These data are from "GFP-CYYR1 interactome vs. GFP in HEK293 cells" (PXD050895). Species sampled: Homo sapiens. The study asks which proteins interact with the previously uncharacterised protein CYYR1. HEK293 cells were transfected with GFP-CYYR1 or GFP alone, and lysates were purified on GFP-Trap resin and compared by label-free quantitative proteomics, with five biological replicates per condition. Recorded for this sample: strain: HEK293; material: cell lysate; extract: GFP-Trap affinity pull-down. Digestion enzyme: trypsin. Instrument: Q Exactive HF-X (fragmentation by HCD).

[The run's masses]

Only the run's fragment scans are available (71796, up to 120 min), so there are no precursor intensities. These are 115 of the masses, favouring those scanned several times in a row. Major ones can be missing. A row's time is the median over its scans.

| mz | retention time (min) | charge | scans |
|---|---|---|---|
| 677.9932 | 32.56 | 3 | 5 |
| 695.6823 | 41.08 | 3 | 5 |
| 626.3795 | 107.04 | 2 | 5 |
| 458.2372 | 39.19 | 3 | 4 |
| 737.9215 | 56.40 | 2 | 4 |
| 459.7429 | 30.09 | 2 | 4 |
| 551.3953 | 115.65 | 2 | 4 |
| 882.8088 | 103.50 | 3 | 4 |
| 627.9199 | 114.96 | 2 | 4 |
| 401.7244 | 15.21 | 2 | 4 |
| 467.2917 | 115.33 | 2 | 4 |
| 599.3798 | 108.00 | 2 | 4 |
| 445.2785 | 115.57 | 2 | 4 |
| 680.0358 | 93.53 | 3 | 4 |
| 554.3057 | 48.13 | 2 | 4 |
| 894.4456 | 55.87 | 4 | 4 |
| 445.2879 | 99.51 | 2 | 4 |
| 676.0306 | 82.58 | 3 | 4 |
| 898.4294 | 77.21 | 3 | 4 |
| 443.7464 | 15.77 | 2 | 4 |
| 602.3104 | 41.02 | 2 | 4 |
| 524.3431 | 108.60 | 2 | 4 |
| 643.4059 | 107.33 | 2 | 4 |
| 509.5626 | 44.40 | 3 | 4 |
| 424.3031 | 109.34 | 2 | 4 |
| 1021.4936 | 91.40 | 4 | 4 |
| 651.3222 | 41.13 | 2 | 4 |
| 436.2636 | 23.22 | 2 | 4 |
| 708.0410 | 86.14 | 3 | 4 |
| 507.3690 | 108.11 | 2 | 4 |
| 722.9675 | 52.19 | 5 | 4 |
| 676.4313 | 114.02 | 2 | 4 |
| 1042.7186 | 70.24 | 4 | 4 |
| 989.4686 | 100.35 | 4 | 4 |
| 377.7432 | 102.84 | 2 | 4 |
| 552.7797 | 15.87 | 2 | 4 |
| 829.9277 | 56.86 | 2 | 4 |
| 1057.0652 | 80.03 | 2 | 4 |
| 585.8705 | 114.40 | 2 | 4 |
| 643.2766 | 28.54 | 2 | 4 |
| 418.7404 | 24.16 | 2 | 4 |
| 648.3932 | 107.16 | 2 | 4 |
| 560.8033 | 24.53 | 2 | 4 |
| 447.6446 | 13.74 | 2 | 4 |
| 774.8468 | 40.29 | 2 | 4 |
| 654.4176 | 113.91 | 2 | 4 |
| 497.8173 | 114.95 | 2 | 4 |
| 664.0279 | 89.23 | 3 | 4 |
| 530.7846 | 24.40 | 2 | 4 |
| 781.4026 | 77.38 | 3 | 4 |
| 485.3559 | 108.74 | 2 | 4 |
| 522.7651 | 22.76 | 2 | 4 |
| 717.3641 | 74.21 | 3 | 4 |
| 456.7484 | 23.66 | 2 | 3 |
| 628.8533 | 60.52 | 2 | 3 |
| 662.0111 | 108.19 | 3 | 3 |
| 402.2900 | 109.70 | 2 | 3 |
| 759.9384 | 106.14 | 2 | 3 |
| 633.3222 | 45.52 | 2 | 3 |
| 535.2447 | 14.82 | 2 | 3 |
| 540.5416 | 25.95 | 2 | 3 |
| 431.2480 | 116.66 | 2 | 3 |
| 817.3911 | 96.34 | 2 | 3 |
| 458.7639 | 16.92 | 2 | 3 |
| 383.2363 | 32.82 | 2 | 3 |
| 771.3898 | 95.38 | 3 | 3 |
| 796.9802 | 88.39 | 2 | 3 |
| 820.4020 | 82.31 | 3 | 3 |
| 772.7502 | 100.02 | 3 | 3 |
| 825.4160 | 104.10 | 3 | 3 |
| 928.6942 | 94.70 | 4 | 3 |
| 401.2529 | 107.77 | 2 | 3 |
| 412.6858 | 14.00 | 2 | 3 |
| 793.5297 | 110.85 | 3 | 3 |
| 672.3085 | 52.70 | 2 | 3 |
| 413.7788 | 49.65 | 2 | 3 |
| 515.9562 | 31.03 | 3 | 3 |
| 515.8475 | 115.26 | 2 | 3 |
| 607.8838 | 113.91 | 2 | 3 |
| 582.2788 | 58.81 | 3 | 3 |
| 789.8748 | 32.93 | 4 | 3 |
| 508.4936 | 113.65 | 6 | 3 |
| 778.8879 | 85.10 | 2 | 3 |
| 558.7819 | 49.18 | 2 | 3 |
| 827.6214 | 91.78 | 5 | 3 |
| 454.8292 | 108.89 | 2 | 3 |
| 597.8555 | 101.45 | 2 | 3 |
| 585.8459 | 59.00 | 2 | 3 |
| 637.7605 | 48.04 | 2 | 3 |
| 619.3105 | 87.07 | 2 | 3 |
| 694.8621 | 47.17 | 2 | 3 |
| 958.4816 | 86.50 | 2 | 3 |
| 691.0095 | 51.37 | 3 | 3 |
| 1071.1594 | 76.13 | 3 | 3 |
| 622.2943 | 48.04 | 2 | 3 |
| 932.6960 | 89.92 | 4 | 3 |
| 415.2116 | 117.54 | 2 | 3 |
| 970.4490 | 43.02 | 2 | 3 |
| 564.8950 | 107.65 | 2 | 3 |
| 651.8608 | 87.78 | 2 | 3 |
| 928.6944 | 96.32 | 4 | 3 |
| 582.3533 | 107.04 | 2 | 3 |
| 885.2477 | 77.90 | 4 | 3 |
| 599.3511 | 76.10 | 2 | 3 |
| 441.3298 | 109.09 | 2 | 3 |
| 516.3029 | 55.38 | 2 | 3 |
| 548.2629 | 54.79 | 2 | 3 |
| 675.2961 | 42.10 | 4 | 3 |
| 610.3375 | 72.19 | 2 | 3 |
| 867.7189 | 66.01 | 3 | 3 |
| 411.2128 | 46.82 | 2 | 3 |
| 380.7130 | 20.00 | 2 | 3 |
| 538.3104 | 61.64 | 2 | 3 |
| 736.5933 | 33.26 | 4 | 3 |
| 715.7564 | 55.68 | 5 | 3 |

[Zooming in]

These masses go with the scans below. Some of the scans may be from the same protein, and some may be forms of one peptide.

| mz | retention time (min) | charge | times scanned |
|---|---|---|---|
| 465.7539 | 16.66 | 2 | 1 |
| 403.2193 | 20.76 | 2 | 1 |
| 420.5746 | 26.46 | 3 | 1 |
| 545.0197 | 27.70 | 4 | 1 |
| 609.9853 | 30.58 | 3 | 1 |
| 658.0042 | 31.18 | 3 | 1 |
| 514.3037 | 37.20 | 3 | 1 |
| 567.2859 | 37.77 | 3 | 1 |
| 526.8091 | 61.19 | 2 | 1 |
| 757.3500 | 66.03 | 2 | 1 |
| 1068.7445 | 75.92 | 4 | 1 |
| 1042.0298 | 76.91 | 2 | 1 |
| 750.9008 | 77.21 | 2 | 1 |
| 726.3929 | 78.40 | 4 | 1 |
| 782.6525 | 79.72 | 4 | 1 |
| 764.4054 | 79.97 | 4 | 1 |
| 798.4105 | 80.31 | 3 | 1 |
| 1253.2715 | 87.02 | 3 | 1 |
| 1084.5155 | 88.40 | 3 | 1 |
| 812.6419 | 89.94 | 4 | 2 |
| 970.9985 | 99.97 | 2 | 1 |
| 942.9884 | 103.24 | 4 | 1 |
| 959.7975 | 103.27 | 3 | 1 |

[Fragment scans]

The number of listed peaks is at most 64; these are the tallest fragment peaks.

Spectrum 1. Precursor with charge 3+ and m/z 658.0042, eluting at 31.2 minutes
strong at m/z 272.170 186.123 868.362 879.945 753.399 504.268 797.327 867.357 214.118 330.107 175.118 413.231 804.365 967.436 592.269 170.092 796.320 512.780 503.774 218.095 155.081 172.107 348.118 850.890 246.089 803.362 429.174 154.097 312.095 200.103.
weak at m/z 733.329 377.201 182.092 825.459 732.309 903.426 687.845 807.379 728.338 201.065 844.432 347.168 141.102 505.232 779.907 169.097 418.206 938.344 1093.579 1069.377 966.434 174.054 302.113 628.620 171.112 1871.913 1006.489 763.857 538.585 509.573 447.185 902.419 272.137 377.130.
Peptide: NVAEALGHSPKDPGGGGGPVR
Confidence in the match: high
Lower-ranked matches: none close
Source protein: Interferon regulatory factor 2-binding protein 1 (IRF2BP1, Q8IU81)
What each peak is:
- y1, 175.118
- y3²⁺, 186.123
- b2, 214.118
- y9²⁺, 377.201
- y15²⁺, 687.845
- y9, 753.399
- y17²⁺, 779.907
- y18²⁺, 844.432
- y19²⁺, 879.945
- y12, 1093.579

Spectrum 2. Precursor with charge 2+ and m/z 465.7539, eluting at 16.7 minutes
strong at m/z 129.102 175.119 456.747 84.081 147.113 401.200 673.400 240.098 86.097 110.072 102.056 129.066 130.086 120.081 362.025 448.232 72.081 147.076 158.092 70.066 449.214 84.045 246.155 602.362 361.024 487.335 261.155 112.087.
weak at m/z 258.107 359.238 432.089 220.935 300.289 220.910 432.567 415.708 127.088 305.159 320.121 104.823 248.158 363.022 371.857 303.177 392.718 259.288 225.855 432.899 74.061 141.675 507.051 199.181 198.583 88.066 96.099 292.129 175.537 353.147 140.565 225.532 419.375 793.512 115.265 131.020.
Peptide: EQADKLAR
Confidence in the match: very high
Lower-ranked matches: none close
Source protein: Ras-related protein Rab-13 (RAB13, P51153)
What each peak is:
- Imm-E-H2O, 84.045
- Imm-K-NH3, 84.081
- Imm-L/I, 86.097
- a1, 102.056
- Imm-R-NH3, 112.087
- y1-NH3, 158.092
- y1, 175.119
- b2-H2O, 240.098
- y2, 246.155
- b2, 258.107
- y3, 359.238
- y7-NH3²⁺, 392.718
- prec-H2O²⁺, 456.747
- y4, 487.335
- y5, 602.362
- y6, 673.400

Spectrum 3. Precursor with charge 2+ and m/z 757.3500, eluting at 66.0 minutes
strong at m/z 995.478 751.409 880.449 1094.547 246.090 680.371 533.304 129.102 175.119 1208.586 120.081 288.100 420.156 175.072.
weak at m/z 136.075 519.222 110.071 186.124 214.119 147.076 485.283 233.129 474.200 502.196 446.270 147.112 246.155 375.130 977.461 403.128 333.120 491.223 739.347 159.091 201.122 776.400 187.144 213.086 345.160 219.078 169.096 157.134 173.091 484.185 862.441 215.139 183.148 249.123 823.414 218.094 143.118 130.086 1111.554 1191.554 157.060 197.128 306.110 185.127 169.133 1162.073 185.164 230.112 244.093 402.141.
Peptide: SSMNVDEAFSSLAR
Confidence in the match: very high
Lower-ranked matches: none close
Source protein: Ras-related protein Rab-13 (RAB13, P51153)
What each peak is:
- Imm-F, 120.081
- a2, 147.076
- b2-H2O, 157.060
- int(LA-CO), 157.134
- b2, 175.072
- y1, 175.119
- int(LA), 185.127
- int(NV-CO), 186.124
- int(SL), 201.122
- int(NV), 214.119
- int(MN-CO), 218.094
- int(SM), 219.078
- int(MN), 246.090
- y2, 246.155
- b3-H2O, 288.100
- b3, 306.110
- int(SMN), 333.120
- int(MNV), 345.160
- b4-H2O, 402.141
- b4-NH3, 403.128
- b4, 420.156
- y4, 446.270
- b5-NH3, 502.196
- b5, 519.222
- y5, 533.304
- y6, 680.371
- y7, 751.409
- y8-H2O, 862.441
- y8, 880.449
- y9-H2O, 977.461
- y9, 995.478
- y10, 1094.547
- y11-NH3, 1191.554
- y11, 1208.586

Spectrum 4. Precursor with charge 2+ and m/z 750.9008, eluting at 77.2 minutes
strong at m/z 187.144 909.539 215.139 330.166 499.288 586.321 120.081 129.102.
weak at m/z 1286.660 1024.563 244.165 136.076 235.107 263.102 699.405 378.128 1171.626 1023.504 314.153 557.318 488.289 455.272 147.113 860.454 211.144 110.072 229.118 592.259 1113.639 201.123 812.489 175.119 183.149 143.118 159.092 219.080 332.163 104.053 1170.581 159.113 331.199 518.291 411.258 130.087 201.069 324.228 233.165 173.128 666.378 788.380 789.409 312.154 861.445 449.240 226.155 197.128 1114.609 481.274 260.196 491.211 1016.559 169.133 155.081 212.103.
Peptide: TLDFDPLLSPASPK
Confidence in the match: very high
Lower-ranked matches: none close
Source protein: Akirin-2 (AKIRIN2, Q53H80)
What each peak is:
- Imm-F, 120.081
- y1-H2O, 129.102
- y1-NH3, 130.087
- y1, 147.113
- int(LS-CO), 173.128
- int(PL-CO), 183.149
- a2, 187.144
- b2-H2O, 197.128
- int(LS), 201.123
- int(PL), 211.144
- b2, 215.139
- y2-H2O, 226.155
- int(LD), 229.118
- int(DF-CO), 235.107
- y2, 244.165
- int(DF), 263.102
- b3-H2O, 312.154
- int(PLL), 324.228
- b3, 330.166
- y3, 331.199
- int(DFD), 378.128
- int(PLLS), 411.258
- y9²⁺, 455.272
- y5-H2O, 481.274
- int(LDFD), 491.211
- y5, 499.288
- y6, 586.321
- b5, 592.259
- y7, 699.405
- y8, 812.489
- y9, 909.539
- y10, 1024.563
- y11, 1171.626
- y12, 1286.660

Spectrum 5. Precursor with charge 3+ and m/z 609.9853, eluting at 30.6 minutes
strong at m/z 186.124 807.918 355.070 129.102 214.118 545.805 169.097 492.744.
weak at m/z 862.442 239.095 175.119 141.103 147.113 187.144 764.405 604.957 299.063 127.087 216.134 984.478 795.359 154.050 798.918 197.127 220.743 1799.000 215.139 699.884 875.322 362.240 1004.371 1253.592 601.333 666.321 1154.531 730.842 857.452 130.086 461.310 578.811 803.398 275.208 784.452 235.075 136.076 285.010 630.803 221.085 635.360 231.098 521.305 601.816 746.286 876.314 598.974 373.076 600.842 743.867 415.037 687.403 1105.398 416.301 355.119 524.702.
Peptide: NVSEELDRTPPEVSKK
Confidence in the match: very high
Lower-ranked matches: none close
Source protein: Splicing factor 3B subunit 3 (SF3B3, Q15393)
What each peak is:
- y1-H2O, 129.102
- y1-NH3, 130.086
- y1, 147.113
- a2, 186.124
- b2, 214.118
- int(SK), 216.134
- y2, 275.208
- y3, 362.240
- y4, 461.310
- y9²⁺, 521.305
- y10²⁺, 578.811
- y11²⁺, 635.360
- y6, 687.403
- y12²⁺, 699.884
- y13²⁺, 764.405
- y7, 784.452
- y14-H2O²⁺, 798.918
- y14²⁺, 807.918
- y15²⁺, 857.452

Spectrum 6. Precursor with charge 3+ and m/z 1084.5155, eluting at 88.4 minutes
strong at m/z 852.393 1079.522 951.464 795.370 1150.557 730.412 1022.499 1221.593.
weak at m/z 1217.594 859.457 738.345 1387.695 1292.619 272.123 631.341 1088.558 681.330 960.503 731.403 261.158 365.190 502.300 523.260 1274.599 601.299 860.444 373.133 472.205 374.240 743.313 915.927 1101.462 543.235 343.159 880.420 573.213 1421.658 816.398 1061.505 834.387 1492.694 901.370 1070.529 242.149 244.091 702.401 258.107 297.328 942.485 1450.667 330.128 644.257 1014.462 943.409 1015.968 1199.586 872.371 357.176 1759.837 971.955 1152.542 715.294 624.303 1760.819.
Peptide: FLLQEVETQEGLGDAEAEAAAGAVGGGGTSAW[+3.9949]R
Confidence in the match: high
Lower-ranked matches: none close
Source protein: Zinc finger CCCH-type antiviral protein 1-like (ZC3HAV1L, Q96H79)
What each peak is:
- int(LQ), 242.149
- int(GDA), 244.091
- int(QE), 258.107
- b2, 261.158
- int(AEA), 272.123
- int(EAE), 330.128
- int(GLGD), 343.159
- int(QEV), 357.176
- y2, 365.190
- int(GDAE), 373.133
- b3, 374.240
- b4, 502.300
- y4, 523.260
- y5, 624.303
- b5, 631.341
- y6, 681.330
- b6, 730.412
- y7, 738.345
- y8, 795.370
- y9-H2O, 834.387
- y9, 852.393
- b7, 859.457
- b8-H2O, 942.485
- y10, 951.464
- b8, 960.503
- y11, 1022.499
- y12-H2O, 1061.505
- y12, 1079.522
- b9, 1088.558
- y13, 1150.557
- b10-H2O, 1199.586
- b10, 1217.594
- y14, 1221.593
- y15-H2O, 1274.599
- y15, 1292.619
- b12, 1387.695
- y16, 1421.658
- y17, 1492.694
- b16, 1759.837

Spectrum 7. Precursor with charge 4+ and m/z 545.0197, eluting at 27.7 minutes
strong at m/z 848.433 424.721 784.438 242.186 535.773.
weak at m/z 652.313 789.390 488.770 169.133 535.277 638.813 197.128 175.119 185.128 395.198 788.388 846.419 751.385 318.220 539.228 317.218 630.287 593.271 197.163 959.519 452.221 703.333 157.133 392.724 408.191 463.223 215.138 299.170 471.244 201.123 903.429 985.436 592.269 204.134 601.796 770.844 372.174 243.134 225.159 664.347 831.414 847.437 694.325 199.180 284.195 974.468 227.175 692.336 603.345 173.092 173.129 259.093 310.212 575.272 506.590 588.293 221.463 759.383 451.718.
Peptide: LEEVLSTEGAEENGNSDKKK
Confidence in the match: high
Lower-ranked matches: none close
Source protein: Protein phosphatase 1G (PPM1G, O15355)
What each peak is:
- a2, 215.138
- b2, 243.134
- b3, 372.174
- b4, 471.244
- y11-NH3²⁺, 601.796
- y12-NH3²⁺, 630.287
- y12²⁺, 638.813
- y13-H2O²⁺, 694.325
- y13²⁺, 703.333
Likely interfering peptide: IANPVEGSSGR [z=2] - y1 175.119, b2 185.128, b3 299.170, y5 463.223, y6 592.269, y8 788.388

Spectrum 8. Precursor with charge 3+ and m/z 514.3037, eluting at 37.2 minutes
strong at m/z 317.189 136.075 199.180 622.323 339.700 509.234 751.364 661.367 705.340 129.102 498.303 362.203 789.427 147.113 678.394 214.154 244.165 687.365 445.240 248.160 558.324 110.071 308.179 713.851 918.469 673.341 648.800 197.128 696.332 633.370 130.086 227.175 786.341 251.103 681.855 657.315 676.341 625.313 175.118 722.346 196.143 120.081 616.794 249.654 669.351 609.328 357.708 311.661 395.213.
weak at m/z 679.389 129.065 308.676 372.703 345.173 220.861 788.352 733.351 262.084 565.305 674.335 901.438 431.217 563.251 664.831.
Peptide: HRHIAVVLEEIPK
Confidence in the match: high
Lower-ranked matches: none close
Source protein: Syntaxin-binding protein 3 (STXBP3, O00186)
What each peak is:
- Imm-H, 110.071
- y1-H2O, 129.102
- y1-NH3, 130.086
- y1, 147.113
- y2, 244.165
- b5²⁺, 308.179
- b6²⁺, 357.708

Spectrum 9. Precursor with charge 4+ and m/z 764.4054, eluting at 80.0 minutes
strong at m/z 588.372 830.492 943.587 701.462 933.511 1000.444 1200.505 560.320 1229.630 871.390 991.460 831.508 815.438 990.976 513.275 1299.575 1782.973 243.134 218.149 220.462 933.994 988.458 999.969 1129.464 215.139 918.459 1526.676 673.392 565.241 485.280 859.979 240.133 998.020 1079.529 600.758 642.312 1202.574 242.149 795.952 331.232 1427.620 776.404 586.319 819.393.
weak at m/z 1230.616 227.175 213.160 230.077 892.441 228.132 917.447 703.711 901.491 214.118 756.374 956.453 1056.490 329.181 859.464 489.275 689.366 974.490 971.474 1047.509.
Peptide: RDIQENDEEAVQVKEQSILELGSLLAK
Confidence in the match: very high
Lower-ranked matches: none close
Source protein: 26S proteasome non-ATPase regulatory subunit 11 (PSMD11, O00231)
What each peak is:
- int(LE-CO), 215.139
- y2, 218.149
- int(IL), 227.175
- int(VQ), 228.132
- int(ND), 230.077
- int(IQ), 242.149
- int(LE), 243.134
- int(QSI), 329.181
- y3, 331.232
- a4, 485.280
- b4, 513.275
- b9²⁺, 565.241
- y6, 588.372
- b10²⁺, 600.758
- b5, 642.312
- y7, 701.462
- b6, 756.374
- b14-NH3²⁺, 819.393
- y8, 830.492
- b7, 871.390
- b15²⁺, 892.441
- y9, 943.587
- b16²⁺, 956.453
- b17-H2O²⁺, 990.976
- b17-NH3²⁺, 991.460
- b17²⁺, 999.969
- b8, 1000.444
- b18-H2O²⁺, 1047.509
- b9, 1129.464
- b10, 1200.505
- b11, 1299.575
- b12, 1427.620

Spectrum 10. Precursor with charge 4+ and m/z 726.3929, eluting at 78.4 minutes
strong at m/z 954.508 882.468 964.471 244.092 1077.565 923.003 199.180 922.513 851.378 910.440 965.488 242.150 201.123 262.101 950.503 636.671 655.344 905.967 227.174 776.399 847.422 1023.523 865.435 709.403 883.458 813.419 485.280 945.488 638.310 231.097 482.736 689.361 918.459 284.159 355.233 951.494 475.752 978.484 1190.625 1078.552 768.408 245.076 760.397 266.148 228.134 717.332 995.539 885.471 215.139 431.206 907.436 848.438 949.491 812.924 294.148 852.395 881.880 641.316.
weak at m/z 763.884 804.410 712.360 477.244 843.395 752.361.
Peptide: LLQDQGLNIPSVVNFQIISTYKHM[+15.9949]K
Confidence in the match: high
Lower-ranked matches: none close
Source protein: Zinc finger CCCH-type antiviral protein 1-like (ZC3HAV1L, Q96H79)
What each peak is:
- a2, 199.180
- b2, 227.174
- int(PSV-H2O), 266.148
- int(PSV), 284.159
- y2, 294.148
- b3, 355.233
- y3, 431.206
- y16³⁺, 636.671
- b6-NH3, 638.310
- b6, 655.344
- y13-NH3²⁺, 804.410
- y13²⁺, 812.924
- y13²⁺ M+1, 813.419
- b8-NH3, 865.435
- b8, 882.468
- y15²⁺, 905.967
- y7, 910.440
- y16-H2O²⁺, 945.488
- y16²⁺, 954.508
- b9, 995.539
- y8, 1023.523

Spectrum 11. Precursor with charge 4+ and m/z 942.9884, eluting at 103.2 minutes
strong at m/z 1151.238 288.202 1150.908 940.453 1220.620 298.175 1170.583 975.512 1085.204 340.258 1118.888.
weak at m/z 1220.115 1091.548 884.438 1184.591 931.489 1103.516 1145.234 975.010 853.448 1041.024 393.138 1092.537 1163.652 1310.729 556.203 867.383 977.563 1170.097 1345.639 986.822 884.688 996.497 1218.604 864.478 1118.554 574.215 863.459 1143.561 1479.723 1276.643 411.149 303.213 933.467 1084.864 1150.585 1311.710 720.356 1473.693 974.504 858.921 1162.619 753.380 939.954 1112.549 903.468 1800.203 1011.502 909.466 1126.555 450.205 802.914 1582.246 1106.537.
Peptide: ILLLQNDPCLLPEVCLLYNKGEALYGYCNLKDK
Confidence in the match: low
Lower-ranked matches: none close
Source protein: Zinc finger CCCH-type antiviral protein 1-like (ZC3HAV1L, Q96H79), if the peptide is right
What each peak is:
- b3, 340.258
- y16²⁺, 939.954
- y8, 940.453
- y17²⁺, 996.497
- y9, 1103.516
- y21²⁺, 1218.604
- y13, 1473.693

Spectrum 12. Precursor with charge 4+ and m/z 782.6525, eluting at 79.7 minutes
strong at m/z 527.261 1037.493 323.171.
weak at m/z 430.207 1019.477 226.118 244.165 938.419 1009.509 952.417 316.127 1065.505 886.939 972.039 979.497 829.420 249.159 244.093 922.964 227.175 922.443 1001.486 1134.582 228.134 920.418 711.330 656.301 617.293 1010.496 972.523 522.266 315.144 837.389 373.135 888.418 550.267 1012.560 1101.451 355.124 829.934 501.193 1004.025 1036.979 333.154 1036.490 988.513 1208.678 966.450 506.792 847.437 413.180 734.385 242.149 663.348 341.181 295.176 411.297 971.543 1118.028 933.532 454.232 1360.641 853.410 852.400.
Peptide: LILALQDEVSAMADGNEGPQSPFHHILPK
Confidence in the match: low
Lower-ranked matches: none close
Source protein: GATOR1 complex protein NPRL3 (NPRL3, Q12980), if the peptide is right
What each peak is:
- b2, 227.175
- y2, 244.165
- b4, 411.297
- y15²⁺, 829.420
- y16²⁺, 886.939
- y17²⁺, 922.443
- y8-NH3, 971.543
Likely interfering peptide: APGTPTYSYVPPQW [z=2] - b3 226.118, y2 333.154, y3 430.207, y4 527.261, b9 938.419, b10 1037.493

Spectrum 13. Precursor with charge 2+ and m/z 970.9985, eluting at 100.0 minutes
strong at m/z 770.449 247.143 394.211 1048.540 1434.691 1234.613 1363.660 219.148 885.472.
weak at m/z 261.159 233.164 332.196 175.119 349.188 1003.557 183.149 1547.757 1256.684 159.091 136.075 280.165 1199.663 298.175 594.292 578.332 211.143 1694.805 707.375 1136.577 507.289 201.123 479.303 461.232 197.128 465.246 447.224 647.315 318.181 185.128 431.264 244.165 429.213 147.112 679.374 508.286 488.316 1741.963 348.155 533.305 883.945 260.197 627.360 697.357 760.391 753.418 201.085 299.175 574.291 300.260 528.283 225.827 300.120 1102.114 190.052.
Peptide: FVFIAEWYDPNASLLR
Confidence in the match: very high
Lower-ranked matches: none close
Source protein: Nucleoside diphosphate kinase homolog 7 (NME7, Q9Y5B8)
What each peak is:
- Imm-Y, 136.075
- Imm-W, 159.091
- y1, 175.119
- int(IA), 185.128
- int(AE), 201.085
- int(SL), 201.123
- a2, 219.148
- int(FI-CO), 233.164
- b2, 247.143
- int(FI), 261.159
- int(FIA), 332.196
- b3, 394.211
- int(VFIA), 431.264
- a4, 479.303
- y4, 488.316
- b4, 507.289
- b5, 578.332
- b6, 707.375
- y7-NH3, 753.418
- y7, 770.449
- y8, 885.472
- y9, 1048.540
- y10, 1234.613
- y11, 1363.660
- y12, 1434.691

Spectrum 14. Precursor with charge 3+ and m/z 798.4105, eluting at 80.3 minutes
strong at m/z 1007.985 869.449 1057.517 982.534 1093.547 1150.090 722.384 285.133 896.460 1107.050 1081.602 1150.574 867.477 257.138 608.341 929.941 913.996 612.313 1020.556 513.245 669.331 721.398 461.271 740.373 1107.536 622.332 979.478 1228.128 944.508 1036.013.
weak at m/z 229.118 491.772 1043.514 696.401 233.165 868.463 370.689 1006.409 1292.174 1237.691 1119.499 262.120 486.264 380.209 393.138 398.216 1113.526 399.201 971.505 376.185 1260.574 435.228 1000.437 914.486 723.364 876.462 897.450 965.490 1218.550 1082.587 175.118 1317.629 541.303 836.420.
Peptide: YDNLHLEDLFIGNKVNVFSR
Confidence in the match: high
Lower-ranked matches: none close
Source protein: Nucleoside diphosphate kinase homolog 7 (NME7, Q9Y5B8)
What each peak is:
- y1, 175.118
- b3, 393.138
- y5, 622.332
- y6, 721.398
- y15-NH3²⁺, 867.477
- y16²⁺, 944.508
- b8, 1000.437
- y9, 1020.556
- y19-NH3²⁺, 1107.050
- b9, 1113.526
- b10, 1260.574

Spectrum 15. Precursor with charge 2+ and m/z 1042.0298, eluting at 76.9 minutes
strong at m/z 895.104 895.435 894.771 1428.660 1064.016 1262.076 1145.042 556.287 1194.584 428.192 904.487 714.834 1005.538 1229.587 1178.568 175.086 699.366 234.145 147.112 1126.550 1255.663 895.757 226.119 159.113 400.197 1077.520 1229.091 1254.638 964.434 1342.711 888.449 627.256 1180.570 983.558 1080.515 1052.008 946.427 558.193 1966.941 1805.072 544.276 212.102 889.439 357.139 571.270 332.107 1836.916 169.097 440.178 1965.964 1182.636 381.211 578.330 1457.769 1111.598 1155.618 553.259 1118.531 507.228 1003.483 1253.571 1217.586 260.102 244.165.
Peptide: not identified

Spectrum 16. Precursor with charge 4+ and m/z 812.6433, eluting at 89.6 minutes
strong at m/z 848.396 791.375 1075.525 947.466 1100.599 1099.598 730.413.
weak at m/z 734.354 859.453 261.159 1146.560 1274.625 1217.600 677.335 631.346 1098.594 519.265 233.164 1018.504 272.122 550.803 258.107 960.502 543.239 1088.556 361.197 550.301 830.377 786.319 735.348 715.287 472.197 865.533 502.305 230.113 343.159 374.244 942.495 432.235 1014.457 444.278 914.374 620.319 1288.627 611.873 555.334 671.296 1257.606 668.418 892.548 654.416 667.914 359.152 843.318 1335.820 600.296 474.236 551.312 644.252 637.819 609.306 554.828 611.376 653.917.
Against scan 6, this peptide measures about 3.98 Da lighter. Recurring here: that scan's b3, b4, b5, b6, b7, b8, b9 and b10. Shifted by that mass: that scan's y5 to 620.319, y6 to 677.335, y7 to 734.354, y8 to 791.375, y9 to 848.396.
Peptide: FLLQEVETQEGLGDAEAEAAAGAVGGGGTSAWR
Confidence in the match: very high
Lower-ranked matches: none close
Source protein: Zinc finger CCCH-type antiviral protein 1-like (ZC3HAV1L, Q96H79)
What each peak is:
- int(TQ), 230.113
- a2, 233.164
- int(QE), 258.107
- b2, 261.159
- int(AEA), 272.122
- int(GLGD), 343.159
- int(ETQ), 359.152
- y2, 361.197
- b3, 374.244
- y3, 432.235
- y10²⁺, 474.236
- b4, 502.305
- y4, 519.265
- y14-H2O²⁺, 600.296
- y14²⁺, 609.306
- y5, 620.319
- b5, 631.346
- y6, 677.335
- b6, 730.413
- y7, 734.354
- y8, 791.375
- y9-H2O, 830.377
- y9, 848.396
- b7, 859.453
- b8-H2O, 942.495
- y10, 947.466
- b8, 960.502
- y11, 1018.504
- y12, 1075.525
- b9, 1088.556
- y13, 1146.560
- b10, 1217.600
- b11-NH3, 1257.606
- b11, 1274.625
- y15, 1288.627

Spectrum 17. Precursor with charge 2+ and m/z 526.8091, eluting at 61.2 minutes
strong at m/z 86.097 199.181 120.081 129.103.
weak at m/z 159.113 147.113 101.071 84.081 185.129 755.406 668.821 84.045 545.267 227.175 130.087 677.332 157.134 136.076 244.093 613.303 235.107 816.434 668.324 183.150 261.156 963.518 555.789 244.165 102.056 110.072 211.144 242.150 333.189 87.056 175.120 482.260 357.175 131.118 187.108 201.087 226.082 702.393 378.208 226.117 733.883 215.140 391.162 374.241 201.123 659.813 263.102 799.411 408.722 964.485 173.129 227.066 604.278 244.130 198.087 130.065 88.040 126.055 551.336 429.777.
Peptide: ALLPLPDGTR
Confidence in the match: high
Lower-ranked matches: none close
Source protein: Growth factor receptor-bound protein 14 (GRB14, Q14449)
What each peak is:
- Imm-L/I, 86.097
- Imm-D, 88.040
- a2, 157.134
- y1, 175.120
- b2, 185.129
- y3, 333.189
- y7²⁺, 378.208
- y5, 545.267
- y7, 755.406

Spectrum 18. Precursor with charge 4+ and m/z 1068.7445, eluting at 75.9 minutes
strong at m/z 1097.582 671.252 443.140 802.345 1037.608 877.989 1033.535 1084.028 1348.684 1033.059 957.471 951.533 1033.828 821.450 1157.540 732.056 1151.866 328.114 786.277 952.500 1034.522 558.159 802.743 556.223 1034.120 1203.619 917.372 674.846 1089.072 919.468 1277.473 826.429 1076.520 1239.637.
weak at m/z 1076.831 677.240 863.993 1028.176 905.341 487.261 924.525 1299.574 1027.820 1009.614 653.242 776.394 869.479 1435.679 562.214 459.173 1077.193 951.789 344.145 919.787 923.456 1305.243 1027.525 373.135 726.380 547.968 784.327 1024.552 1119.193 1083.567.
Peptide: QQALLRPRPGQATSHIFYEPDAYDDLDQEDPDDDLDI
Confidence in the match: high
Lower-ranked matches: none close
Source protein: Elongator complex protein 5 (ELP5, Q8TE02)
What each peak is:
- int(DPD), 328.114
- int(DDL), 344.145
- int(DQE), 373.135
- int(DPDD), 443.140
- int(DDLD), 459.173
- b15³⁺, 547.968
- int(PDDDL), 556.223
- int(PDAYD), 562.214
- int(PDDDLD), 671.252
- int(PDAYDD), 677.240
- b19³⁺, 732.056
- y7-H2O, 784.327
- y7, 802.345
- b21³⁺, 802.743
- b15²⁺, 821.450
- b22³⁺, 826.429
- b16-NH3²⁺, 869.479
- b16²⁺, 877.989
- y8, 917.372
- b17²⁺, 951.533
- b25³⁺, 957.471
- b18-NH3²⁺, 1024.552
- b18²⁺, 1033.059
- b19-NH3²⁺, 1089.072
- b19²⁺, 1097.582
- b29³⁺, 1119.193
- b30³⁺, 1157.540
- b21²⁺, 1203.619
- b25²⁺, 1435.679
Likely interfering peptide: RVVLGDGVQLPPGDYSTTPGGTLFSTTPGGTR [z=3] - y5 487.261, y8 776.394, y9 923.456, b9 924.525, b10 1037.608, y14 1348.684

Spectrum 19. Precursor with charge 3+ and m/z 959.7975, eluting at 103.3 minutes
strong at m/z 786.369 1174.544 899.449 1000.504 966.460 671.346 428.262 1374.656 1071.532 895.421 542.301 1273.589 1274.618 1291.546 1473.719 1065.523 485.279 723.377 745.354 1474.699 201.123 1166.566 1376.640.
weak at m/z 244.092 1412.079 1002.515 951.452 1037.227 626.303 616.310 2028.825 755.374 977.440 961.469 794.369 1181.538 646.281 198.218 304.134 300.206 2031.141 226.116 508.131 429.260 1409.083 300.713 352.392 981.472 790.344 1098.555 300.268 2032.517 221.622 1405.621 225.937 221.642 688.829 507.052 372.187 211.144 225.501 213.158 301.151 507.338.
Peptide: GKDAIMETMADQIVTVCATLDENPGVR
Confidence in the match: very high
Lower-ranked matches: none close
Source protein: Syntaxin-binding protein 3 (STXBP3, O00186)
What each peak is:
- int(VT), 201.123
- int(IV), 213.158
- int(DQ), 244.092
- b3, 301.151
- int(TMA), 304.134
- b4, 372.187
- y4, 428.262
- b5, 485.279
- y5, 542.301
- b6, 616.310
- b12²⁺, 646.281
- y6, 671.346
- b7, 745.354
- y7, 786.369
- b15-NH3²⁺, 794.369
- b17-NH3²⁺, 895.421
- y8, 899.449
- b9, 977.440
- b19-NH3²⁺, 981.472
- y9, 1000.504
- y10, 1071.532
- y11, 1174.544
- b12, 1291.546
- y13, 1374.656
- y14, 1473.719

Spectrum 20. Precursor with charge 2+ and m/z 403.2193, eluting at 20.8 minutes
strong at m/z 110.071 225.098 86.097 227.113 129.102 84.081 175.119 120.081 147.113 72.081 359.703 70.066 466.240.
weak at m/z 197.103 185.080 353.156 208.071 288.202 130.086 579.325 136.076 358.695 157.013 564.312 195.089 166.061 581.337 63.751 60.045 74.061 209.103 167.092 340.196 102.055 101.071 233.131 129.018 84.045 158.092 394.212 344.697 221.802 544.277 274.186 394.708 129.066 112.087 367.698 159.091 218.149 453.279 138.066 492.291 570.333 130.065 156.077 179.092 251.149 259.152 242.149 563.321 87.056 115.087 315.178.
Peptide: SHQLIHA
Confidence in the match: very high
Lower-ranked matches: none close
Source protein: Zinc finger CCCH-type antiviral protein 1-like (ZC3HAV1L, Q96H79)
What each peak is:
- a1, 60.045
- Imm-Q-NH3, 84.045
- Imm-L/I, 86.097
- Imm-Q, 101.071
- Imm-H, 110.071
- a2, 197.103
- y2-H2O, 209.103
- b2, 225.098
- y2, 227.113
- int(QL), 242.149
- int(IH), 251.149
- y3, 340.196
- b3, 353.156
- b6²⁺, 358.695
- y6²⁺, 359.703
- prec-H2O²⁺, 394.212
- prec-NH3²⁺, 394.708
- y4, 453.279
- b4, 466.240
- int(HQLI), 492.291
- y5-NH3, 564.312
- b5, 579.325
- y5, 581.337

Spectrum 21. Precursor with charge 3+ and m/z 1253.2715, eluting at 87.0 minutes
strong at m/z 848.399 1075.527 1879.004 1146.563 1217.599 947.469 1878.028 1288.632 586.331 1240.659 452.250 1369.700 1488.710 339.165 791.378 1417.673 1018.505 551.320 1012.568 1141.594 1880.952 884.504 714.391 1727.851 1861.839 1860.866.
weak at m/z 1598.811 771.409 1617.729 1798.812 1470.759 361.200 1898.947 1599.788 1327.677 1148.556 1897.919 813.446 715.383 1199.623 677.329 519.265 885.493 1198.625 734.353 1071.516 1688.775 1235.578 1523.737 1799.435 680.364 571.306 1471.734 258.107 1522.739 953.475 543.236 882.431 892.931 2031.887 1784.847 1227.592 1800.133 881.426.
Against scan 16, the neutral mass is about 510.25 Da heavier. Shared peaks include scan 16's y7, y8, y9, y10, y11, y12, y13 and y15. Shifted by that mass: that scan's b2 to 771.409 (b7 here), b3 to 884.504 (b8 here), b4 to 1012.568 (b9 here), b5 to 1141.594 (b10 here), b6 to 1240.659 (b11 here).
Peptide: AGPERFLLQEVETQEGLGDAEAEAAAGAVGGGGTSAWR
Confidence in the match: very high
Lower-ranked matches: none close
Source protein: Zinc finger CCCH-type antiviral protein 1-like (ZC3HAV1L, Q96H79)
What each peak is:
- int(QE), 258.107
- y2, 361.200
- y4, 519.265
- b10²⁺, 571.306
- y6, 677.329
- y7, 734.353
- b7, 771.409
- y8, 791.378
- y9, 848.399
- b8, 884.504
- b16²⁺, 892.931
- y10, 947.469
- b9, 1012.568
- y11, 1018.505
- y12, 1075.527
- b10, 1141.594
- y13, 1146.563
- y14, 1217.599
- b23²⁺, 1235.578
- b11, 1240.659
- y15, 1288.632
- b12, 1369.700
- y16, 1417.673
- b13, 1470.759
- y17, 1488.710
- b14, 1598.811
- y19, 1688.775
- b15, 1727.851
- b16, 1784.847
- y21, 1860.866
- b17-NH3, 1880.952

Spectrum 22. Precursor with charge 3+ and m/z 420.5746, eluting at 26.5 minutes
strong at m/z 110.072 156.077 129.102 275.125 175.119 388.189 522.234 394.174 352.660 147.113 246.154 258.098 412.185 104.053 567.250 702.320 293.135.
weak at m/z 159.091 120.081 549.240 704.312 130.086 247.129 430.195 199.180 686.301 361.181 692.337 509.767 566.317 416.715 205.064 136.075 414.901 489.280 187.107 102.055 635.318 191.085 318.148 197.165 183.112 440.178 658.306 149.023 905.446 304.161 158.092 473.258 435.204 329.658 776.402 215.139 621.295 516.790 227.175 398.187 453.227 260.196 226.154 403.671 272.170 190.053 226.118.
Peptide: KIIETWKDAR
Confidence in the match: very high
Lower-ranked matches: none close
Source protein: Dual specificity protein phosphatase 19 (DUSP19, Q8WTR2)
What each peak is:
- Imm-E, 102.055
- y1-NH3, 158.092
- Imm-W, 159.091
- y1, 175.119
- y2, 246.154
- y3, 361.181
- prec-NH3³⁺, 414.901
- y7²⁺, 453.227
- y4, 489.280
- y8²⁺, 509.767
- y9²⁺, 566.317
- y6, 776.402
- y7, 905.446

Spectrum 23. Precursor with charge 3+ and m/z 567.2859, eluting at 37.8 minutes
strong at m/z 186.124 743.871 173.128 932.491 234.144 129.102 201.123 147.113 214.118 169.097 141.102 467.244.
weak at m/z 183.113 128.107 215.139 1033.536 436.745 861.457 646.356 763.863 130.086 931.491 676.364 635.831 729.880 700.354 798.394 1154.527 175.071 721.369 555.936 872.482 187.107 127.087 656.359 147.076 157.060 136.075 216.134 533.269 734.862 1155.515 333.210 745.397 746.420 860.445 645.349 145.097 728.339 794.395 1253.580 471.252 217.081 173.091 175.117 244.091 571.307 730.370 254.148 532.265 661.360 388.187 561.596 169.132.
Relative to scan 5, this peptide measures about 128.10 Da lighter. Recurring here: scan 5's b2 and y1. Moved by the same mass, divided by the ion's charge: scan 5's y3 to 234.144 (y2 here), y4 to 333.210 (y3 here), y7 to 656.359 (y6 here), y11²⁺ to 571.307 (y10²⁺ here), y12²⁺ to 635.831 (y11²⁺ here).
Peptide: NVSEELDRTPPEVSK
Confidence in the match: very high
Lower-ranked matches: none close
Source protein: Splicing factor 3B subunit 3 (SF3B3, Q15393)
What each peak is:
- y1-H2O, 129.102
- y1-NH3, 130.086
- y1, 147.113
- a2, 186.124
- b2, 214.118
- y2-H2O, 216.134
- y2, 234.144
- y3, 333.210
- y10²⁺, 571.307
- y11²⁺, 635.831
- y6, 656.359
- y12²⁺, 700.354
- y13-H2O²⁺, 734.862
- y13²⁺, 743.871

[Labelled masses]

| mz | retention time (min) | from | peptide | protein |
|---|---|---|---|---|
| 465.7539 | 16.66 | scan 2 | EQADKLAR | RAB13 |
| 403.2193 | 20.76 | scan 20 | SHQLIHA | ZC3HAV1L |
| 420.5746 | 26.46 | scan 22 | KIIETWKDAR | DUSP19 |
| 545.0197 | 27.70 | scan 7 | LEEVLSTEGAEENGNSDKKK | PPM1G |
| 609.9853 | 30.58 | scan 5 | NVSEELDRTPPEVSKK | SF3B3 |
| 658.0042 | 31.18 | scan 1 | NVAEALGHSPKDPGGGGGPVR | IRF2BP1 |
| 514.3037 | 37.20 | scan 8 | HRHIAVVLEEIPK | STXBP3 |
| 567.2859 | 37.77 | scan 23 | NVSEELDRTPPEVSK | SF3B3 |
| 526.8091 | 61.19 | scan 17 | ALLPLPDGTR | GRB14 |
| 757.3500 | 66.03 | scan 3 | SSMNVDEAFSSLAR | RAB13 |
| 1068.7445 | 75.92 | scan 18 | QQALLRPRPGQATSHIFYEPDAYDDLDQEDPDDDLDI | ELP5 |
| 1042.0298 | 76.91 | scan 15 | unlabelled | - |
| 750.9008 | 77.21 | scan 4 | TLDFDPLLSPASPK | AKIRIN2 |
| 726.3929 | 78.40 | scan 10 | LLQDQGLNIPSVVNFQIISTYKHM[+15.9949]K | ZC3HAV1L |
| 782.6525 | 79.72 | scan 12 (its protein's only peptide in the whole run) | LILALQDEVSAMADGNEGPQSPFHHILPK (uncertain) | NPRL3, if the peptide is right (rests on one peptide) |
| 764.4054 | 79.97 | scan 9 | RDIQENDEEAVQVKEQSILELGSLLAK | PSMD11 |
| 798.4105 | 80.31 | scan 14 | YDNLHLEDLFIGNKVNVFSR | NME7 |
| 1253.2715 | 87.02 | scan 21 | AGPERFLLQEVETQEGLGDAEAEAAAGAVGGGGTSAWR | ZC3HAV1L |
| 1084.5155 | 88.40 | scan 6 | FLLQEVETQEGLGDAEAEAAAGAVGGGGTSAW[+3.9949]R | ZC3HAV1L |
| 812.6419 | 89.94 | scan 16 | FLLQEVETQEGLGDAEAEAAAGAVGGGGTSAWR | ZC3HAV1L |
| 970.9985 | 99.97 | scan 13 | FVFIAEWYDPNASLLR | NME7 |
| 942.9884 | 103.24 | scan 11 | ILLLQNDPCLLPEVCLLYNKGEALYGYCNLKDK (uncertain) | ZC3HAV1L, if the peptide is right |
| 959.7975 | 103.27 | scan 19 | GKDAIMETMADQIVTVCATLDENPGVR | STXBP3 |

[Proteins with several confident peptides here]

- Scans 2 and 3: 2 peptides of Ras-related protein Rab-13 (RAB13, P51153). These scans cover residues 134-141 and 154-167 of its 203 residues.
- Scans 5 and 23: 2 peptides of Splicing factor 3B subunit 3 (SF3B3, Q15393). These scans cover residues 1192-1207 of its 1217 residues.
- Scans 6, 10, 16, 20 and 21: 4 peptides of Zinc finger CCCH-type antiviral protein 1-like (ZC3HAV1L, Q96H79). These scans cover residues 44-81, 210-216 and 221-245 of its 300 residues. Scan 11 may belong here too.
- Scans 8 and 19: 2 peptides of Syntaxin-binding protein 3 (STXBP3, O00186). These scans cover residues 169-195 and 294-306 of its 592 residues.
- Scans 13 and 14: 2 peptides of Nucleoside diphosphate kinase homolog 7 (NME7, Q9Y5B8). These scans cover residues 7-22 and 52-71 of its 376 residues.